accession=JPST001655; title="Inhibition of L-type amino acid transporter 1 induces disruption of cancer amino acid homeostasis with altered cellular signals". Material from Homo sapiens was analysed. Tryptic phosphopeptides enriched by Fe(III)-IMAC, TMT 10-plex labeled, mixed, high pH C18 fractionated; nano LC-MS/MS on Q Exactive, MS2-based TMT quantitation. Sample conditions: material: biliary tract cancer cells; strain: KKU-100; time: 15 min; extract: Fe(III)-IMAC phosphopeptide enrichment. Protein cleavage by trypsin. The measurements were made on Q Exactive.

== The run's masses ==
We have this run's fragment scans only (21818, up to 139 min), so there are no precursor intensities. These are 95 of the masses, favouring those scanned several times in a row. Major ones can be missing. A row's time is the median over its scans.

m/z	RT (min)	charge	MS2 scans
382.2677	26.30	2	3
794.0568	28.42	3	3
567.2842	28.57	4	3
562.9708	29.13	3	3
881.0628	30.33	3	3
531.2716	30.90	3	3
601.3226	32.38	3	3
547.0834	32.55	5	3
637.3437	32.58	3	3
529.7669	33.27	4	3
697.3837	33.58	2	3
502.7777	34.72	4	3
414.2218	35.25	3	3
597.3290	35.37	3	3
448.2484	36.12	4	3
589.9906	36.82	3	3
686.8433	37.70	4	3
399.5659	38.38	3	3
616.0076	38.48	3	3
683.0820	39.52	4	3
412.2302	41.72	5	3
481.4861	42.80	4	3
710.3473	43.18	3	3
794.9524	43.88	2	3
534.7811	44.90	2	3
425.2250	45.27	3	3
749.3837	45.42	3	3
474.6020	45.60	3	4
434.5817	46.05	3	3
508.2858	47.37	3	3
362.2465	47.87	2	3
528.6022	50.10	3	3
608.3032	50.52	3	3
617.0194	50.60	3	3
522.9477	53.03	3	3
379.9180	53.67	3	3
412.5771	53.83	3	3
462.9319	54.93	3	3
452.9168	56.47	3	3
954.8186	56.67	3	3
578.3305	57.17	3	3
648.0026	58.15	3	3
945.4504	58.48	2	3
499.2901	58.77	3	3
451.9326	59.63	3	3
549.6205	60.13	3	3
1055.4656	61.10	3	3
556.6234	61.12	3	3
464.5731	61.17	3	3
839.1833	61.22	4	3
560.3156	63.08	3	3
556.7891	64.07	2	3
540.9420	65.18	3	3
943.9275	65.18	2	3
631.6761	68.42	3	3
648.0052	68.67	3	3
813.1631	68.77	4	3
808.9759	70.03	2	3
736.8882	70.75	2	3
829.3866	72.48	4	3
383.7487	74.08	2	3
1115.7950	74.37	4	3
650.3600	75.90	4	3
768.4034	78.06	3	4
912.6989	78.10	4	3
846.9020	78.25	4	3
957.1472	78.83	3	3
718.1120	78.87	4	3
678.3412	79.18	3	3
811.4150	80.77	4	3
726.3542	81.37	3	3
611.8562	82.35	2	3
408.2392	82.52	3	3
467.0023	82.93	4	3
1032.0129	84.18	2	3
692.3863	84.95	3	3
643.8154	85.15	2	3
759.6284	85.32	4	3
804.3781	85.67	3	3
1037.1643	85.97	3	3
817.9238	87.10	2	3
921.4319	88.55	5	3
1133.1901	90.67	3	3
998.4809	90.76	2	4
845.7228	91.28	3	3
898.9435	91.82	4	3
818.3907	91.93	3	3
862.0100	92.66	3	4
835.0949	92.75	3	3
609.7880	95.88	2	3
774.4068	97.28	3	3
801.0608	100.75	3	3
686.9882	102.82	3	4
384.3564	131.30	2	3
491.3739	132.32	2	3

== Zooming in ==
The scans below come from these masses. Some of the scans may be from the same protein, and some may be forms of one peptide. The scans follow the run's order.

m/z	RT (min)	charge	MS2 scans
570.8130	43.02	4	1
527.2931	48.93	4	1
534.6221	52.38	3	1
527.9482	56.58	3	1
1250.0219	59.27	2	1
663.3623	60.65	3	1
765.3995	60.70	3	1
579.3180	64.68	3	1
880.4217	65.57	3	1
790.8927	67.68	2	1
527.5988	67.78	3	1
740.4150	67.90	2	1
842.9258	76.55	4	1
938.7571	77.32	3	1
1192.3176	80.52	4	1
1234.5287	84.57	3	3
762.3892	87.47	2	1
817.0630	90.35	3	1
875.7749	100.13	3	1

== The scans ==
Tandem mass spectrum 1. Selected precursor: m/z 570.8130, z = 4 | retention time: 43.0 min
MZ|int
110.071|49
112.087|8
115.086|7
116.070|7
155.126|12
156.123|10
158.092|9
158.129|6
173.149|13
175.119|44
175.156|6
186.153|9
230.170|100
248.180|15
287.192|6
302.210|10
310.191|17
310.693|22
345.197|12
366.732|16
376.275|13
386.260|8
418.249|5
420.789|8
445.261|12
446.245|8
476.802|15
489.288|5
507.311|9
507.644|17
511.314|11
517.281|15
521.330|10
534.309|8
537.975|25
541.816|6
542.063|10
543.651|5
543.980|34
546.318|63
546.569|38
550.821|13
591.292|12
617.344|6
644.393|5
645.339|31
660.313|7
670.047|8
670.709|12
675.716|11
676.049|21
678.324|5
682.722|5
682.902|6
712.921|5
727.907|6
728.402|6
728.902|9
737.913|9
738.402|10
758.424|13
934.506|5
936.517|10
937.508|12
Fragment assignments: 230.170 intact tag; 546.318 parent-H3PO4++++; 110.071 imm. H; 175.119 y1+; 546.569 parent-H3PO4++++ isotope; 645.339 b4+; 366.732 y4++; 517.281 b3+; 758.424 b5+; 345.197 b1+; 302.210 y3++; 158.092 y1-NH3+; 446.245 b2+; 112.087 imm. R-NH3; 617.344 a4+; 418.249 b7+++; 644.393 y7-H3PO4++; 489.288 a3+; 712.921 y8-H3PO4++
Possible identities:
  (tmt)-DTAQLHK(tmt)S(ph)EEAK(tmt)R: firm

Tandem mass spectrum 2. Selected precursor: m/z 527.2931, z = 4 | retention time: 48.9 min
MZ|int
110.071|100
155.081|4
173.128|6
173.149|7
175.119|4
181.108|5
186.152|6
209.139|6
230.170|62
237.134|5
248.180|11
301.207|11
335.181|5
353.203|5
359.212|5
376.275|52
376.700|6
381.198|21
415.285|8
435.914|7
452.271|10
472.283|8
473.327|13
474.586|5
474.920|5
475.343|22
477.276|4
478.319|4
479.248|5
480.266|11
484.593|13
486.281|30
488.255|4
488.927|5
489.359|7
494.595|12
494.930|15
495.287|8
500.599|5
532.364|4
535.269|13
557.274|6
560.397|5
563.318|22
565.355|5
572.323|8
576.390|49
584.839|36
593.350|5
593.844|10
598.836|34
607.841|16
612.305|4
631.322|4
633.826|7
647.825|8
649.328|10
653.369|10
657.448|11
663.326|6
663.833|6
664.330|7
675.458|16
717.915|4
Fragment assignments: 110.071 imm. H; 230.170 intact tag; 376.275 y1+; 576.390 y3+; 598.836 b8-H3PO4++; 486.281 b5-H3PO4++; 475.343 y2+; 563.318 b7-H3PO4++; 675.458 y4+; 535.269 b5++; 657.448 y4-H2O+; 415.285 GK(tmt) internal; 647.825 b8++; 209.139 HV-CO internal; 557.274 b3-H3PO4+; 359.212 b1+; 237.134 HV internal; 155.081 PG internal; 488.255 b2+; 612.305 b7++
Possible identities:
  (tmt)-EES(ph)GK(tmt)PGAHVTVK(tmt): firm

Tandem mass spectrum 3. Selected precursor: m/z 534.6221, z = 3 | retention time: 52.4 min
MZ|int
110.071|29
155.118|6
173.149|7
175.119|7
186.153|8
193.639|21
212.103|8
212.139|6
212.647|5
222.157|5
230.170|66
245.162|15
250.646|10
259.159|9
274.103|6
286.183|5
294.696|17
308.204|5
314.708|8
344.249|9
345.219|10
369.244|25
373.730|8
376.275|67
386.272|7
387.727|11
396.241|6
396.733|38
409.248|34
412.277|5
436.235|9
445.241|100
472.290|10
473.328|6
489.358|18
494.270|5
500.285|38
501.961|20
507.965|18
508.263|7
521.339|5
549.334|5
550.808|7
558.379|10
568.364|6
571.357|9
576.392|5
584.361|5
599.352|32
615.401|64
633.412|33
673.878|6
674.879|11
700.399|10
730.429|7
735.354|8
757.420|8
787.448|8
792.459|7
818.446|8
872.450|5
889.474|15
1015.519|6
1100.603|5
Fragment assignments: 445.241 b6++; 376.275 y1+; 230.170 intact tag; 615.401 y4-H3PO4+; 500.285 b2-NH3+; 599.352 b3-NH3+; 193.639 b1++; 501.961 parent-H3PO4+++; 489.358 y2+; 889.474 b6+; 387.727 b5++; 250.646 b2-NH3++; 558.379 y3-H3PO4+; 700.399 b4-NH3+; 436.235 b6-H2O++; 259.159 b2++; 757.420 b5-NH3+; 787.448 y6-H3PO4+; 508.263 b8-H3PO4++; 730.429 y5-H3PO4+; 386.272 b1+; 1015.519 b8-H3PO4+; 274.103 TGN(deam) internal; 308.204 y4-H3PO4++; 872.450 b6-NH3+
Possible identities:
  (tmt)-RMVTGN(deam)GS(ph)LK(tmt): good

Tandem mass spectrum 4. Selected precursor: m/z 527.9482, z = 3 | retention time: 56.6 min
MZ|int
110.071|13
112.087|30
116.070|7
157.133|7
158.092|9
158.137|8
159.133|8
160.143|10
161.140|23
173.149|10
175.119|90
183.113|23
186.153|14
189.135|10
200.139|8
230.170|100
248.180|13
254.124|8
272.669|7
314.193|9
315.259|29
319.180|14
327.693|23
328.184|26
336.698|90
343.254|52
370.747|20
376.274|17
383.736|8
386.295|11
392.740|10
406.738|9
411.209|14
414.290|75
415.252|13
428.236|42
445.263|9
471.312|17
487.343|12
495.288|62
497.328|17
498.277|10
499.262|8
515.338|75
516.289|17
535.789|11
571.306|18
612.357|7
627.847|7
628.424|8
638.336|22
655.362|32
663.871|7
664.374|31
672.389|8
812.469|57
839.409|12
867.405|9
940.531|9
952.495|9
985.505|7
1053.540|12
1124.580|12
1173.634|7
Fragment assignments: 230.170 intact tag; 336.698 y5++; 175.119 y1+; 414.290 b2+; 515.338 b3+; 495.288 parent-H3PO4+++; 812.469 b6-H3PO4+; 343.254 b1+; 428.236 y3-NH3+; 655.362 y5-NH3+; 112.087 imm. R-NH3; 315.259 a1+; 328.184 y5-NH3++; 571.306 y10-H3PO4++; 497.328 b3-H2O+; 487.343 a3+; 386.295 a2+; 535.789 y9-H3PO4++; 498.277 QVNR internal; 158.092 y1-NH3+; 940.531 b7-H3PO4+; 314.193 y2-NH3+; 445.263 y3+; 628.424 b4+; 672.389 y5+; 272.669 y4++
Possible identities:
  (tmt)-LATLS(ph)DQVNRR: firm

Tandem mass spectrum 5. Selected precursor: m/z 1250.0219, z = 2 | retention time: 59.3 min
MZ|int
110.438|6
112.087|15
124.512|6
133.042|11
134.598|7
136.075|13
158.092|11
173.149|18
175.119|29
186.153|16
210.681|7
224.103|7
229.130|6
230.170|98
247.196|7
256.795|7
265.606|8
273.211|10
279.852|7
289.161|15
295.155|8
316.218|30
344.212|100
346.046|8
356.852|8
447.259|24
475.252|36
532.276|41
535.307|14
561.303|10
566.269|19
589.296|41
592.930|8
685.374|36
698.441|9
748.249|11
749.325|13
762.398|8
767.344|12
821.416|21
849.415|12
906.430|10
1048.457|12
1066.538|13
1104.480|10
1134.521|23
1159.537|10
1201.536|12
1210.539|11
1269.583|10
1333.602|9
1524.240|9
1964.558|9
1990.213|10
Fragment assignments: 344.212 b1+; 230.170 intact tag; 532.276 b3+; 589.296 b4+; 475.252 b2+; 316.218 a1+; 175.119 y1+; 447.259 a2+; 1134.521 b10+; 821.416 a6+; 566.269 y6+; 112.087 imm. R-NH3; 289.161 y3+; 749.325 y9-H2O+; 136.075 imm. Y; 849.415 b6+; 767.344 y9+; 158.092 y1-NH3+; 561.303 a4+; 1104.480 y14-H3PO4+; 906.430 b7+
Possible identities:
  (tmt)-NMGGPYGGGNYGPGGS(ph)GGSGGYGGR: fair
  (tmt)-NMGGPYGGGNYGPGGSGGS(ph)GGYGGR: speculative
  (tmt)-NMGGPYGGGNY(ph)GPGGSGGSGGYGGR: speculative
The doubt is over which residue is modified.

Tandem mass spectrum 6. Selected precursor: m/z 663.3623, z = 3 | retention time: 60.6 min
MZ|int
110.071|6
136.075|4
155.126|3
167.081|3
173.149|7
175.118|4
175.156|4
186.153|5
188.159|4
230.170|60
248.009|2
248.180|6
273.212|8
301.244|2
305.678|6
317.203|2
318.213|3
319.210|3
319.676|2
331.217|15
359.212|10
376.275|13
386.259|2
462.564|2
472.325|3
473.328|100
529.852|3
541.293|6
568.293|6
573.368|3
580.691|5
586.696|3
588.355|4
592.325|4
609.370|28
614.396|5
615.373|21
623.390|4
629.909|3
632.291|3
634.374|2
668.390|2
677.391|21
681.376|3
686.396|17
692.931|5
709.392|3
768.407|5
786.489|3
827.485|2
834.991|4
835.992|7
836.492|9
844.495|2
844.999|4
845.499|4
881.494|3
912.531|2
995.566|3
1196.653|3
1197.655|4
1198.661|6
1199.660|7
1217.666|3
Fragment assignments: 473.328 y2+; 230.170 intact tag; 331.217 a1+; 376.275 y1+; 359.212 b1+; 692.931 y9-H3PO4++; 588.355 y3+; 573.368 y6++; 529.852 y5++; 709.392 b9-H3PO4++; 632.291 b4-H3PO4+; 629.909 y7++
Possible identities:
  (tmt)-EM(ox)GS(ph)LSIK(tmt)DPK(tmt): firm

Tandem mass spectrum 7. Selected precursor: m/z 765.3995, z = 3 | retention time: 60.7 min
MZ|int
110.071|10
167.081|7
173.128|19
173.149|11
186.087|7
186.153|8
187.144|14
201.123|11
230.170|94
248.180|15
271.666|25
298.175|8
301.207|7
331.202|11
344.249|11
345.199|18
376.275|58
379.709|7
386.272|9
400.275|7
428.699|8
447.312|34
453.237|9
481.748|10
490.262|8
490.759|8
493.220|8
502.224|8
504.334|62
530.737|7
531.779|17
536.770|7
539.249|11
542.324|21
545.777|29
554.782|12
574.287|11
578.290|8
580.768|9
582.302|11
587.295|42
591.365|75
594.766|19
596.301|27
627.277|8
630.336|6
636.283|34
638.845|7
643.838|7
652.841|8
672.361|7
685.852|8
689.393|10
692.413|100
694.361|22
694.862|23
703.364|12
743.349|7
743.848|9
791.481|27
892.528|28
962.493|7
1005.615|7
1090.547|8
Fragment assignments: 692.413 y5+; 230.170 intact tag; 591.365 y4+; 504.334 y3+; 376.275 y1+; 447.312 y2+; 636.283 b9-H2O++; 545.777 b8-H3PO4++; 892.528 y7+; 791.481 y6+; 596.301 b9-H3PO4++; 271.666 b3-H3PO4++; 542.324 b3-H3PO4+; 594.766 b8++; 173.128 TV-CO internal; 345.199 b4-H3PO4++; 703.364 b11-H3PO4++; 201.123 TV internal; 689.393 b4-H3PO4+; 481.748 b7-H3PO4++; 386.272 b1+; 453.237 b6-H3PO4++; 743.848 b11-NH3++; 1090.547 b8-H3PO4+; 493.220 b6-H2O++; 652.841 b10-H3PO4++; 428.699 b5-H2O++; 502.224 b6++; 743.349 b11-H2O++; 1005.615 y8+; 530.737 b7++; 186.087 GQ internal; 962.493 b7-H3PO4+
Possible identities:
  (tmt)-RSS(ph)FSEGQTLTVTSGAK(tmt): fair
  (tmt)-RS(ph)SFSEGQTLTVTSGAK(tmt): speculative
The doubt is over which residue is modified.

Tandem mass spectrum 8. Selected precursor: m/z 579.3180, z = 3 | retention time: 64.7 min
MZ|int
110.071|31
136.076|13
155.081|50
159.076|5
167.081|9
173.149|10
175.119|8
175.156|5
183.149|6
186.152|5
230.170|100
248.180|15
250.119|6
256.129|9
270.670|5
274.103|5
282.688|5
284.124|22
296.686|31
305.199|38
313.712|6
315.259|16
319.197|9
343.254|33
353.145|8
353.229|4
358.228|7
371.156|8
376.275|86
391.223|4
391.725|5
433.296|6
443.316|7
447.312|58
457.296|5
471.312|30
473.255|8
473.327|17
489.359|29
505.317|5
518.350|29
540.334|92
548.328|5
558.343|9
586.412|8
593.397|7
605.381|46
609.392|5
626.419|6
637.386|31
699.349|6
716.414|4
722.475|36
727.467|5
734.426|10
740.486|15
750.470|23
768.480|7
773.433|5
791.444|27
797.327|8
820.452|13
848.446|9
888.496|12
Fragment assignments: 230.170 intact tag; 540.334 b3-H3PO4+; 376.275 y1+; 447.312 y2+; 155.081 PG internal; 605.381 y4+; 343.254 b1+; 637.386 b4-H3PO4+; 471.312 b2+; 518.350 y3+; 791.444 y6+; 750.470 b5-H3PO4+; 284.124 PGE internal; 315.259 a1+; 820.452 a5+; 888.496 y7+; 734.426 y5+; 848.446 b5+; 371.156 PGES internal; 443.316 a2+; 274.103 GES internal; 773.433 y6-H2O+; 159.076 SA internal; 716.414 y5-H2O+
Possible identities:
  (tmt)-LQS(ph)PLPGESAAK(tmt): firm

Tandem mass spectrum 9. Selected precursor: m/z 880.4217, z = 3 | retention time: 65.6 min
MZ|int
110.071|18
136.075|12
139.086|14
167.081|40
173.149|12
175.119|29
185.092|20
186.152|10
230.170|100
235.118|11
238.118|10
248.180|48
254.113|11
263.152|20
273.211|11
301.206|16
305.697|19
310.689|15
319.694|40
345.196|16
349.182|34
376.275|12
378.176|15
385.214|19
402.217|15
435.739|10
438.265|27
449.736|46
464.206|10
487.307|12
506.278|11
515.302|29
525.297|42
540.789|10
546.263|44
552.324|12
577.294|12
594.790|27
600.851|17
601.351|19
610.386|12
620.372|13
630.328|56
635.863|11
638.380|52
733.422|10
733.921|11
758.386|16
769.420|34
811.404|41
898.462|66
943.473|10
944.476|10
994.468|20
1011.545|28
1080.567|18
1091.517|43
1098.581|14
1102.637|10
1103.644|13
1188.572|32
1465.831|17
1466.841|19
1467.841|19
Fragment assignments: 230.170 intact tag; 898.462 b6+; 638.380 b4+; 449.736 b6++; 546.263 y11-H3PO4++; 1091.517 y11-H3PO4+; 525.297 b3+; 811.404 y7+; 167.081 SP-H2O internal; 319.694 b4++; 769.420 b5+; 349.182 y3+; 1188.572 y12-H3PO4+; 175.119 y1+; 1011.545 b7+; 594.790 y12-H3PO4++; 438.265 b2+; 263.152 b3++; 994.468 y10-H3PO4+; 185.092 SP internal; 385.214 b5++; 1080.567 b8-H2O+; 110.071 imm. H; 301.206 b1+; 310.689 b4-H2O++; 1098.581 b8+; 620.372 b4-H2O+; 577.294 y5+; 610.386 a4+; 273.211 a1+; 235.118 PH internal; 506.278 b7++; 464.206 y4+; 540.789 b8-H2O++
Possible identities:
  (tmt)-AHSLMELSPSAPPGGS(ph)PHLDSSR: firm

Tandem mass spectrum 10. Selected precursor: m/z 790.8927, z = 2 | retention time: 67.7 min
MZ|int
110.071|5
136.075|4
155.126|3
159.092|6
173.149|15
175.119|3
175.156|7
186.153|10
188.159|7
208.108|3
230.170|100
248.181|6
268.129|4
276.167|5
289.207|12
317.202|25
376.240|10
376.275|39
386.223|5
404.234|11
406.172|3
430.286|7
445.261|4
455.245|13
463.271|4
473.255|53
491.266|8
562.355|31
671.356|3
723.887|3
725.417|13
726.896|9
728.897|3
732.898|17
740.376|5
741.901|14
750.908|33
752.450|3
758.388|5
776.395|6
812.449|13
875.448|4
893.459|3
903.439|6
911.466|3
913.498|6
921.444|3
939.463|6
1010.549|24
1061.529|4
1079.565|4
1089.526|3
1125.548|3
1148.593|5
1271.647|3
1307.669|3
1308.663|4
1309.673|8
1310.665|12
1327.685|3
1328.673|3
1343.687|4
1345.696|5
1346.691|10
Fragment assignments: 230.170 intact tag; 473.255 b3-H3PO4+; 376.275 y1+; 562.355 y2+; 317.202 b1+; 1010.549 y6+; 741.901 parent-H3PO4++; 725.417 y3+; 812.449 y4+; 289.207 a1+; 404.234 b2+; 376.240 a2+; 159.092 imm. W; 913.498 y5+; 758.388 b6-H3PO4+; 386.223 b2-H2O+; 1079.565 y7-H3PO4+; 136.075 imm. Y; 671.356 b5-H3PO4+; 921.444 b7-H3PO4+
Possible identities:
  (tmt)-SSS(ph)PTSYWK(tmt): firm

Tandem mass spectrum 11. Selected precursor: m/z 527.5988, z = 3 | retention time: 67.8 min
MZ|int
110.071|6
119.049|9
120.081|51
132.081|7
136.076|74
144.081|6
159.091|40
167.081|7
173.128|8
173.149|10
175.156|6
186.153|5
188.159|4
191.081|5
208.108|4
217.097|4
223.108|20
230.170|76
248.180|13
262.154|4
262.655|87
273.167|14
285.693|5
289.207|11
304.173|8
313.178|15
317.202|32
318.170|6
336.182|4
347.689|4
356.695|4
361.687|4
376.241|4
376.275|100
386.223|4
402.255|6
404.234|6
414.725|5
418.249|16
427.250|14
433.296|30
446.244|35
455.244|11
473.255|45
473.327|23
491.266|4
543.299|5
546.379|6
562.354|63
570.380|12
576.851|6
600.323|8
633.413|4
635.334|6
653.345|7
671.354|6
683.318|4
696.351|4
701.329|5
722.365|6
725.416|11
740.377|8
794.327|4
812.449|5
Same neutral mass as scan 10, at another charge and at about the same time. Shared peaks include scan 10's b1+, b2+, y1+, y2+, y3+ and y4+.
Fragment assignments: 376.275 y1+; 230.170 intact tag; 136.076 imm. Y; 562.354 y2+; 473.255 b3-H3PO4+; 159.091 imm. W; 317.202 b1+; 273.167 y2-NH3++; 725.416 y3+; 289.207 a1+; 404.234 b2+; 671.354 b5-H3PO4+; 812.449 y4+; 386.223 b2-H2O+; 376.241 a2+
Possible identities:
  (tmt)-SSS(ph)PTSYWK(tmt): fair
  (tmt)-SSSPT(ph)SYWK(tmt): speculative
The doubt is over which residue is modified.

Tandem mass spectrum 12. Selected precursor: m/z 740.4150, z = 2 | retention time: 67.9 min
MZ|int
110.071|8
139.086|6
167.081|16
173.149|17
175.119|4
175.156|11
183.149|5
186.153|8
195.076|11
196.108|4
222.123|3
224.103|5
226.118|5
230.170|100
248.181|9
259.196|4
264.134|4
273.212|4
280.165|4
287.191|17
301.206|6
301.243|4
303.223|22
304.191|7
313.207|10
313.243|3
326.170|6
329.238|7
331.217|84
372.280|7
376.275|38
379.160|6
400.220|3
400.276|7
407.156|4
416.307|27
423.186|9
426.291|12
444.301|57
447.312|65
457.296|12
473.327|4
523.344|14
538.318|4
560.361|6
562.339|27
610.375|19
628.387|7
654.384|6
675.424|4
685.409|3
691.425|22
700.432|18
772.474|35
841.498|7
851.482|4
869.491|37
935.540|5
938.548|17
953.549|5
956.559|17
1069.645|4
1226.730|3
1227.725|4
Fragment assignments: 230.170 intact tag; 331.217 b1+; 447.312 y2+; 444.301 b2+; 376.275 y1+; 772.474 y5+; 562.339 y3+; 416.307 a2+; 691.425 parent-H3PO4++; 303.223 a1+; 610.375 b4-H3PO4+; 938.548 y7-H3PO4+; 523.344 b3-H2O+; 426.291 b2-H2O+; 841.498 y6-H3PO4+; 326.170 PID internal; 935.540 b7-H3PO4+; 675.424 y4+
Possible identities:
  (tmt)-TLPS(ph)PIDAK(tmt): firm

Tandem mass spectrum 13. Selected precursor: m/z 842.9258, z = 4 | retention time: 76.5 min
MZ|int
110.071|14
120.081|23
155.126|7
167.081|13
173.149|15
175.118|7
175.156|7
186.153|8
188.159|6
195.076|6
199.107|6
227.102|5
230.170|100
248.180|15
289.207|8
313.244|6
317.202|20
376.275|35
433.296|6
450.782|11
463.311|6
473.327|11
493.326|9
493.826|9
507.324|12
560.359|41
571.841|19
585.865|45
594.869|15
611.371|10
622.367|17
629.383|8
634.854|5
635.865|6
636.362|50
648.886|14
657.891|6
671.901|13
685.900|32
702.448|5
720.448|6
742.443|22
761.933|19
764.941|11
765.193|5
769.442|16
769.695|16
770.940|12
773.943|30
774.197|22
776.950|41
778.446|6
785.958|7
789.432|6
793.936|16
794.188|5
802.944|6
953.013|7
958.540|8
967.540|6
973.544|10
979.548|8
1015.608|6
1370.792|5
Fragment assignments: 230.170 intact tag; 636.362 b7++; 585.865 y7-H3PO4++; 560.359 y3+; 776.950 b10-H3PO4++; 376.275 y1+; 685.900 b8++; 742.443 b9++; 317.202 b1+; 571.841 b6++; 507.324 b5++; 450.782 b4++; 493.826 y5-H3PO4++; 629.383 y4-H3PO4+; 289.207 a1+; 463.311 y2+; 1370.792 b8+; 634.854 y7++
Possible identities:
  (tmt)-SPEK(tmt)IEEVLS(ph)PEGS(ph)PSK(tmt)S(ph)PSK(tmt): good

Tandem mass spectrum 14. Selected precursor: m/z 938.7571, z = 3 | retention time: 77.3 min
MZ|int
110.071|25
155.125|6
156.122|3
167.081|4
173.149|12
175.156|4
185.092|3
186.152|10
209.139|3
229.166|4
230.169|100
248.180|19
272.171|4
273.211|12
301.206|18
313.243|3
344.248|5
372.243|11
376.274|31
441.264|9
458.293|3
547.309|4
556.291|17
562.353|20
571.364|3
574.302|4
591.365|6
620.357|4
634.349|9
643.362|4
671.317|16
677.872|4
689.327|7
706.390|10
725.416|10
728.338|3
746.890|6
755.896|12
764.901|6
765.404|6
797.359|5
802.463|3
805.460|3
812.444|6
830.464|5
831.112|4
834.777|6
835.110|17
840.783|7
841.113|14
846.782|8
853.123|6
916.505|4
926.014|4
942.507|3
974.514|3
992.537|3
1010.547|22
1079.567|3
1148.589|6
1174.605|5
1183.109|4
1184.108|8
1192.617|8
Fragment assignments: 230.169 intact tag; 376.274 y1+; 1010.547 y6+; 562.353 y2+; 301.206 b1+; 556.291 b4-H3PO4+; 671.317 b5-H3PO4+; 273.211 a1+; 372.243 b2+; 725.416 y3+; 441.264 b3-H3PO4+; 812.444 y4+; 344.248 a2+; 643.362 b9-H3PO4++; 728.338 b6-H3PO4+; 1079.567 y7-H3PO4+; 992.537 y6-H2O+
Possible identities:
  (tmt)-AAS(ph)DDGSLK(tmt)SS(ph)S(ph)PTSYWK(tmt): speculative
  (tmt)-AAS(ph)DDGSLK(tmt)S(ph)SS(ph)PTSYWK(tmt): speculative
  (tmt)-AASDDGS(ph)LK(tmt)SS(ph)S(ph)PTSYWK(tmt): speculative
  (tmt)-AASDDGS(ph)LK(tmt)S(ph)SS(ph)PTSYWK(tmt): speculative
The doubt is over which residue is modified.

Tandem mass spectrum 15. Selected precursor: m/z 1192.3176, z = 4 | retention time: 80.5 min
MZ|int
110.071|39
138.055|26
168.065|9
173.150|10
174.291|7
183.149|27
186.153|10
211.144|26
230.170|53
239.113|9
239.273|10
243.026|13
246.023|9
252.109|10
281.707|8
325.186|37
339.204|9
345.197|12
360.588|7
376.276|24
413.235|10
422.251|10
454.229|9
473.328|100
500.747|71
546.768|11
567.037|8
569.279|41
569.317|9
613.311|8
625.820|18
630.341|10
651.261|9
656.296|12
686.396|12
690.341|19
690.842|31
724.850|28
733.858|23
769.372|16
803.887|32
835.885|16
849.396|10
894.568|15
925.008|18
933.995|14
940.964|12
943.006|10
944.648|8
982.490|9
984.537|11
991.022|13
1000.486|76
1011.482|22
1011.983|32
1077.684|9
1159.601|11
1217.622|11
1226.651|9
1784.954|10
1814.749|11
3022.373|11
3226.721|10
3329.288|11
Fragment assignments: nothing assigned
Possible identities: not identified

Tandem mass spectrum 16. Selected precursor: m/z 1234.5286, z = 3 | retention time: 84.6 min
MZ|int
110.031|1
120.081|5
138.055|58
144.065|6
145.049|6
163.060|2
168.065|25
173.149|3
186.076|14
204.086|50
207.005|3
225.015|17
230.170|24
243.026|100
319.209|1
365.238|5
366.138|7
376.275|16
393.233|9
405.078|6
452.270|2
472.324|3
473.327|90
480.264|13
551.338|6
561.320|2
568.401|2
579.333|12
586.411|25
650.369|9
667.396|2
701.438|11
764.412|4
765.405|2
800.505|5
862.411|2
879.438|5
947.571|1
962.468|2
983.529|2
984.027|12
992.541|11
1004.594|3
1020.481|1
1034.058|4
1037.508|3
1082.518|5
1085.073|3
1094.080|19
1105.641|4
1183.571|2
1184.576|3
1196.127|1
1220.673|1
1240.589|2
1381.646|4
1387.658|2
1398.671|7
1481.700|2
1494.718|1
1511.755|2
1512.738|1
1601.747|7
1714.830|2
Fragment assignments: nothing assigned
Possible identities: no reliable match

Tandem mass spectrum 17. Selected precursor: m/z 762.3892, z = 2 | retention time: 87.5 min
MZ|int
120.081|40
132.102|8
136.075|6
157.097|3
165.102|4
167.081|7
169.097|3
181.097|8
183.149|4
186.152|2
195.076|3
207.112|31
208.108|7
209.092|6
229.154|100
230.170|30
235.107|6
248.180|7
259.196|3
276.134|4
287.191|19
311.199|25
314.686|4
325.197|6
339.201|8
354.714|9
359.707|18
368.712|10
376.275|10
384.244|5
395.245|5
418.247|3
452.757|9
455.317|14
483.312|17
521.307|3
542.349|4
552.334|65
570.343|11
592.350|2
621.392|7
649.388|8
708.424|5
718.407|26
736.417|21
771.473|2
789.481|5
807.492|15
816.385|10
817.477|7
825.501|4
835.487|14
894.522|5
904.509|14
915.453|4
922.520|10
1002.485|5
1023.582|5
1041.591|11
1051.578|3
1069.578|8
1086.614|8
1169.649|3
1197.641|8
Fragment assignments: nothing assigned
Possible identities: no confident match

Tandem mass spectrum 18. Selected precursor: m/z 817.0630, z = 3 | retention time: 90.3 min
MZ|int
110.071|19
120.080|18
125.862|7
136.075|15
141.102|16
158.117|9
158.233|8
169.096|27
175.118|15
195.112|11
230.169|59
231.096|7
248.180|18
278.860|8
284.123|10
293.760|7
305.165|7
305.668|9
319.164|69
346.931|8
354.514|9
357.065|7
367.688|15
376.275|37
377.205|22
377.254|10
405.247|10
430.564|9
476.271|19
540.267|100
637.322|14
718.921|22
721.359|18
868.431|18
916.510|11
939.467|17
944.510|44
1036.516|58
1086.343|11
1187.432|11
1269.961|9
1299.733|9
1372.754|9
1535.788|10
Fragment assignments: 540.267 b2+; 230.169 intact tag; 1036.516 y9-H3PO4+; 944.510 b6+; 169.096 PA internal; 377.205 b1+; 476.271 b2-CH4SO+; 721.359 y6-H3PO4+; 120.080 imm. F; 868.431 y7-H3PO4+; 939.467 y8-H3PO4+; 141.102 PA-CO internal; 175.118 y1+; 136.075 imm. Y; 637.322 b3+; 195.112 PP internal; 916.510 a6+; 405.247 PPPL internal
Possible identities:
  (tmt)-M(ox)YPPPLIEEPAFNVS(ph)YTR: fair
  (tmt)-M(ox)YPPPLIEEPAFNVSYT(ph)R: speculative
The doubt is over which residue is modified.

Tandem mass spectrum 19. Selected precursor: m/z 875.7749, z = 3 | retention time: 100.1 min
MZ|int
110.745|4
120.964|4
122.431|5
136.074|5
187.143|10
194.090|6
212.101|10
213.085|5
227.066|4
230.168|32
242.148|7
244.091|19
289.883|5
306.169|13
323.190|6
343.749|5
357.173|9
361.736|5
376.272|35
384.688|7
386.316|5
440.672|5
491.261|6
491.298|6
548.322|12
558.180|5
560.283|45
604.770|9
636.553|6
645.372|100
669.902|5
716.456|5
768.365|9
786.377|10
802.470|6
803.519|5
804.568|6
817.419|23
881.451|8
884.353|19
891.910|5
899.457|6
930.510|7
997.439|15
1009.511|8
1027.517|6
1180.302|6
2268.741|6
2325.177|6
Fragment assignments: 645.372 y4+; 560.283 b4-H3PO4+; 376.272 y1+; 230.168 intact tag; 817.419 y6+; 884.353 b6+; 244.091 QD internal; 997.439 b7+; 548.322 y3+; 786.377 b6-H3PO4+; 357.173 LQD internal; 930.510 y7+; 242.148 LQ internal; 899.457 b7-H3PO4+; 1027.517 b8-H3PO4+; 491.298 y2+; 323.190 y4++; 491.261 b3+; 213.085 DP internal
Possible identities:
  (tmt)-SSSS(ph)PELQTLQDILGDPGDK(tmt): good

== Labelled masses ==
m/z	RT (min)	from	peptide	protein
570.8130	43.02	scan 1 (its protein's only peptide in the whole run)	(tmt)-DTAQLHK(tmt)S(ph)EEAK(tmt)R	ATP13A2 (rests on one peptide)
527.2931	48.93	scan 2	(tmt)-EES(ph)GK(tmt)PGAHVTVK(tmt)	HNRNPA2B1
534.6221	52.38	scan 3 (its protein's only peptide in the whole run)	(tmt)-RMVTGN(deam)GS(ph)LK(tmt)	MSH6 (rests on one peptide)
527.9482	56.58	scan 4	(tmt)-LATLS(ph)DQVNRR	MYO18A
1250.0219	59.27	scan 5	(tmt)-NMGGPYGGGNYGPGGS(ph)GGSGGYGGR (site uncertain)	HNRNPA2B1
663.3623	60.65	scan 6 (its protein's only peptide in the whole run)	(tmt)-EM(ox)GS(ph)LSIK(tmt)DPK(tmt)	STK10 (rests on one peptide)
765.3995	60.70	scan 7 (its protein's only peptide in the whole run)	(tmt)-RSS(ph)FSEGQTLTVTSGAK(tmt) (site uncertain)	RUBCN (rests on one peptide)
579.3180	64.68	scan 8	(tmt)-LQS(ph)PLPGESAAK(tmt)	RFX7
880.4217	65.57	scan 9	(tmt)-AHSLMELSPSAPPGGS(ph)PHLDSSR	STIM1
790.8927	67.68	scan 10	(tmt)-SSS(ph)PTSYWK(tmt)	MYO18A
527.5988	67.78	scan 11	(tmt)-SSS(ph)PTSYWK(tmt) (site uncertain)	MYO18A
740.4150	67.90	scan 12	(tmt)-TLPS(ph)PIDAK(tmt)	RFX7
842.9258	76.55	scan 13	(tmt)-SPEK(tmt)IEEVLS(ph)PEGS(ph)PSK(tmt)S(ph)PSK(tmt)	ADD3
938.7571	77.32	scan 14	(tmt)-AAS(ph)DDGSLK(tmt)SS(ph)S(ph)PTSYWK(tmt) (site uncertain)	MYO18A
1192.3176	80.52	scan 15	unlabelled	-
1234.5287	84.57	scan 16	unlabelled	-
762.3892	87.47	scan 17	unlabelled	-
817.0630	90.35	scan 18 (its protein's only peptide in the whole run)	(tmt)-M(ox)YPPPLIEEPAFNVS(ph)YTR (site uncertain)	VOPP1 (rests on one peptide)
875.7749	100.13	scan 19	(tmt)-SSSS(ph)PELQTLQDILGDPGDK(tmt)	TSC2

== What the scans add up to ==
- Scans 2 and 5: 2 peptides of Heterogeneous nuclear ribonucleoproteins A2/B1 (HNRNPA2B1, P22626). These scans cover residues 100-112 and 326-350 of its 353 residues.
- Scans 4, 10, 11 and 14: 3 peptides of Unconventional myosin-XVIIIa (MYO18A, Q92614). These scans cover residues 1636-1646 and 1996-2013 of its 2054 residues.
- Scans 8 and 12: 2 peptides of DNA-binding protein RFX7 (RFX7, Q2KHR2). These scans cover residues 296-304 and 320-331 of its 1460 residues.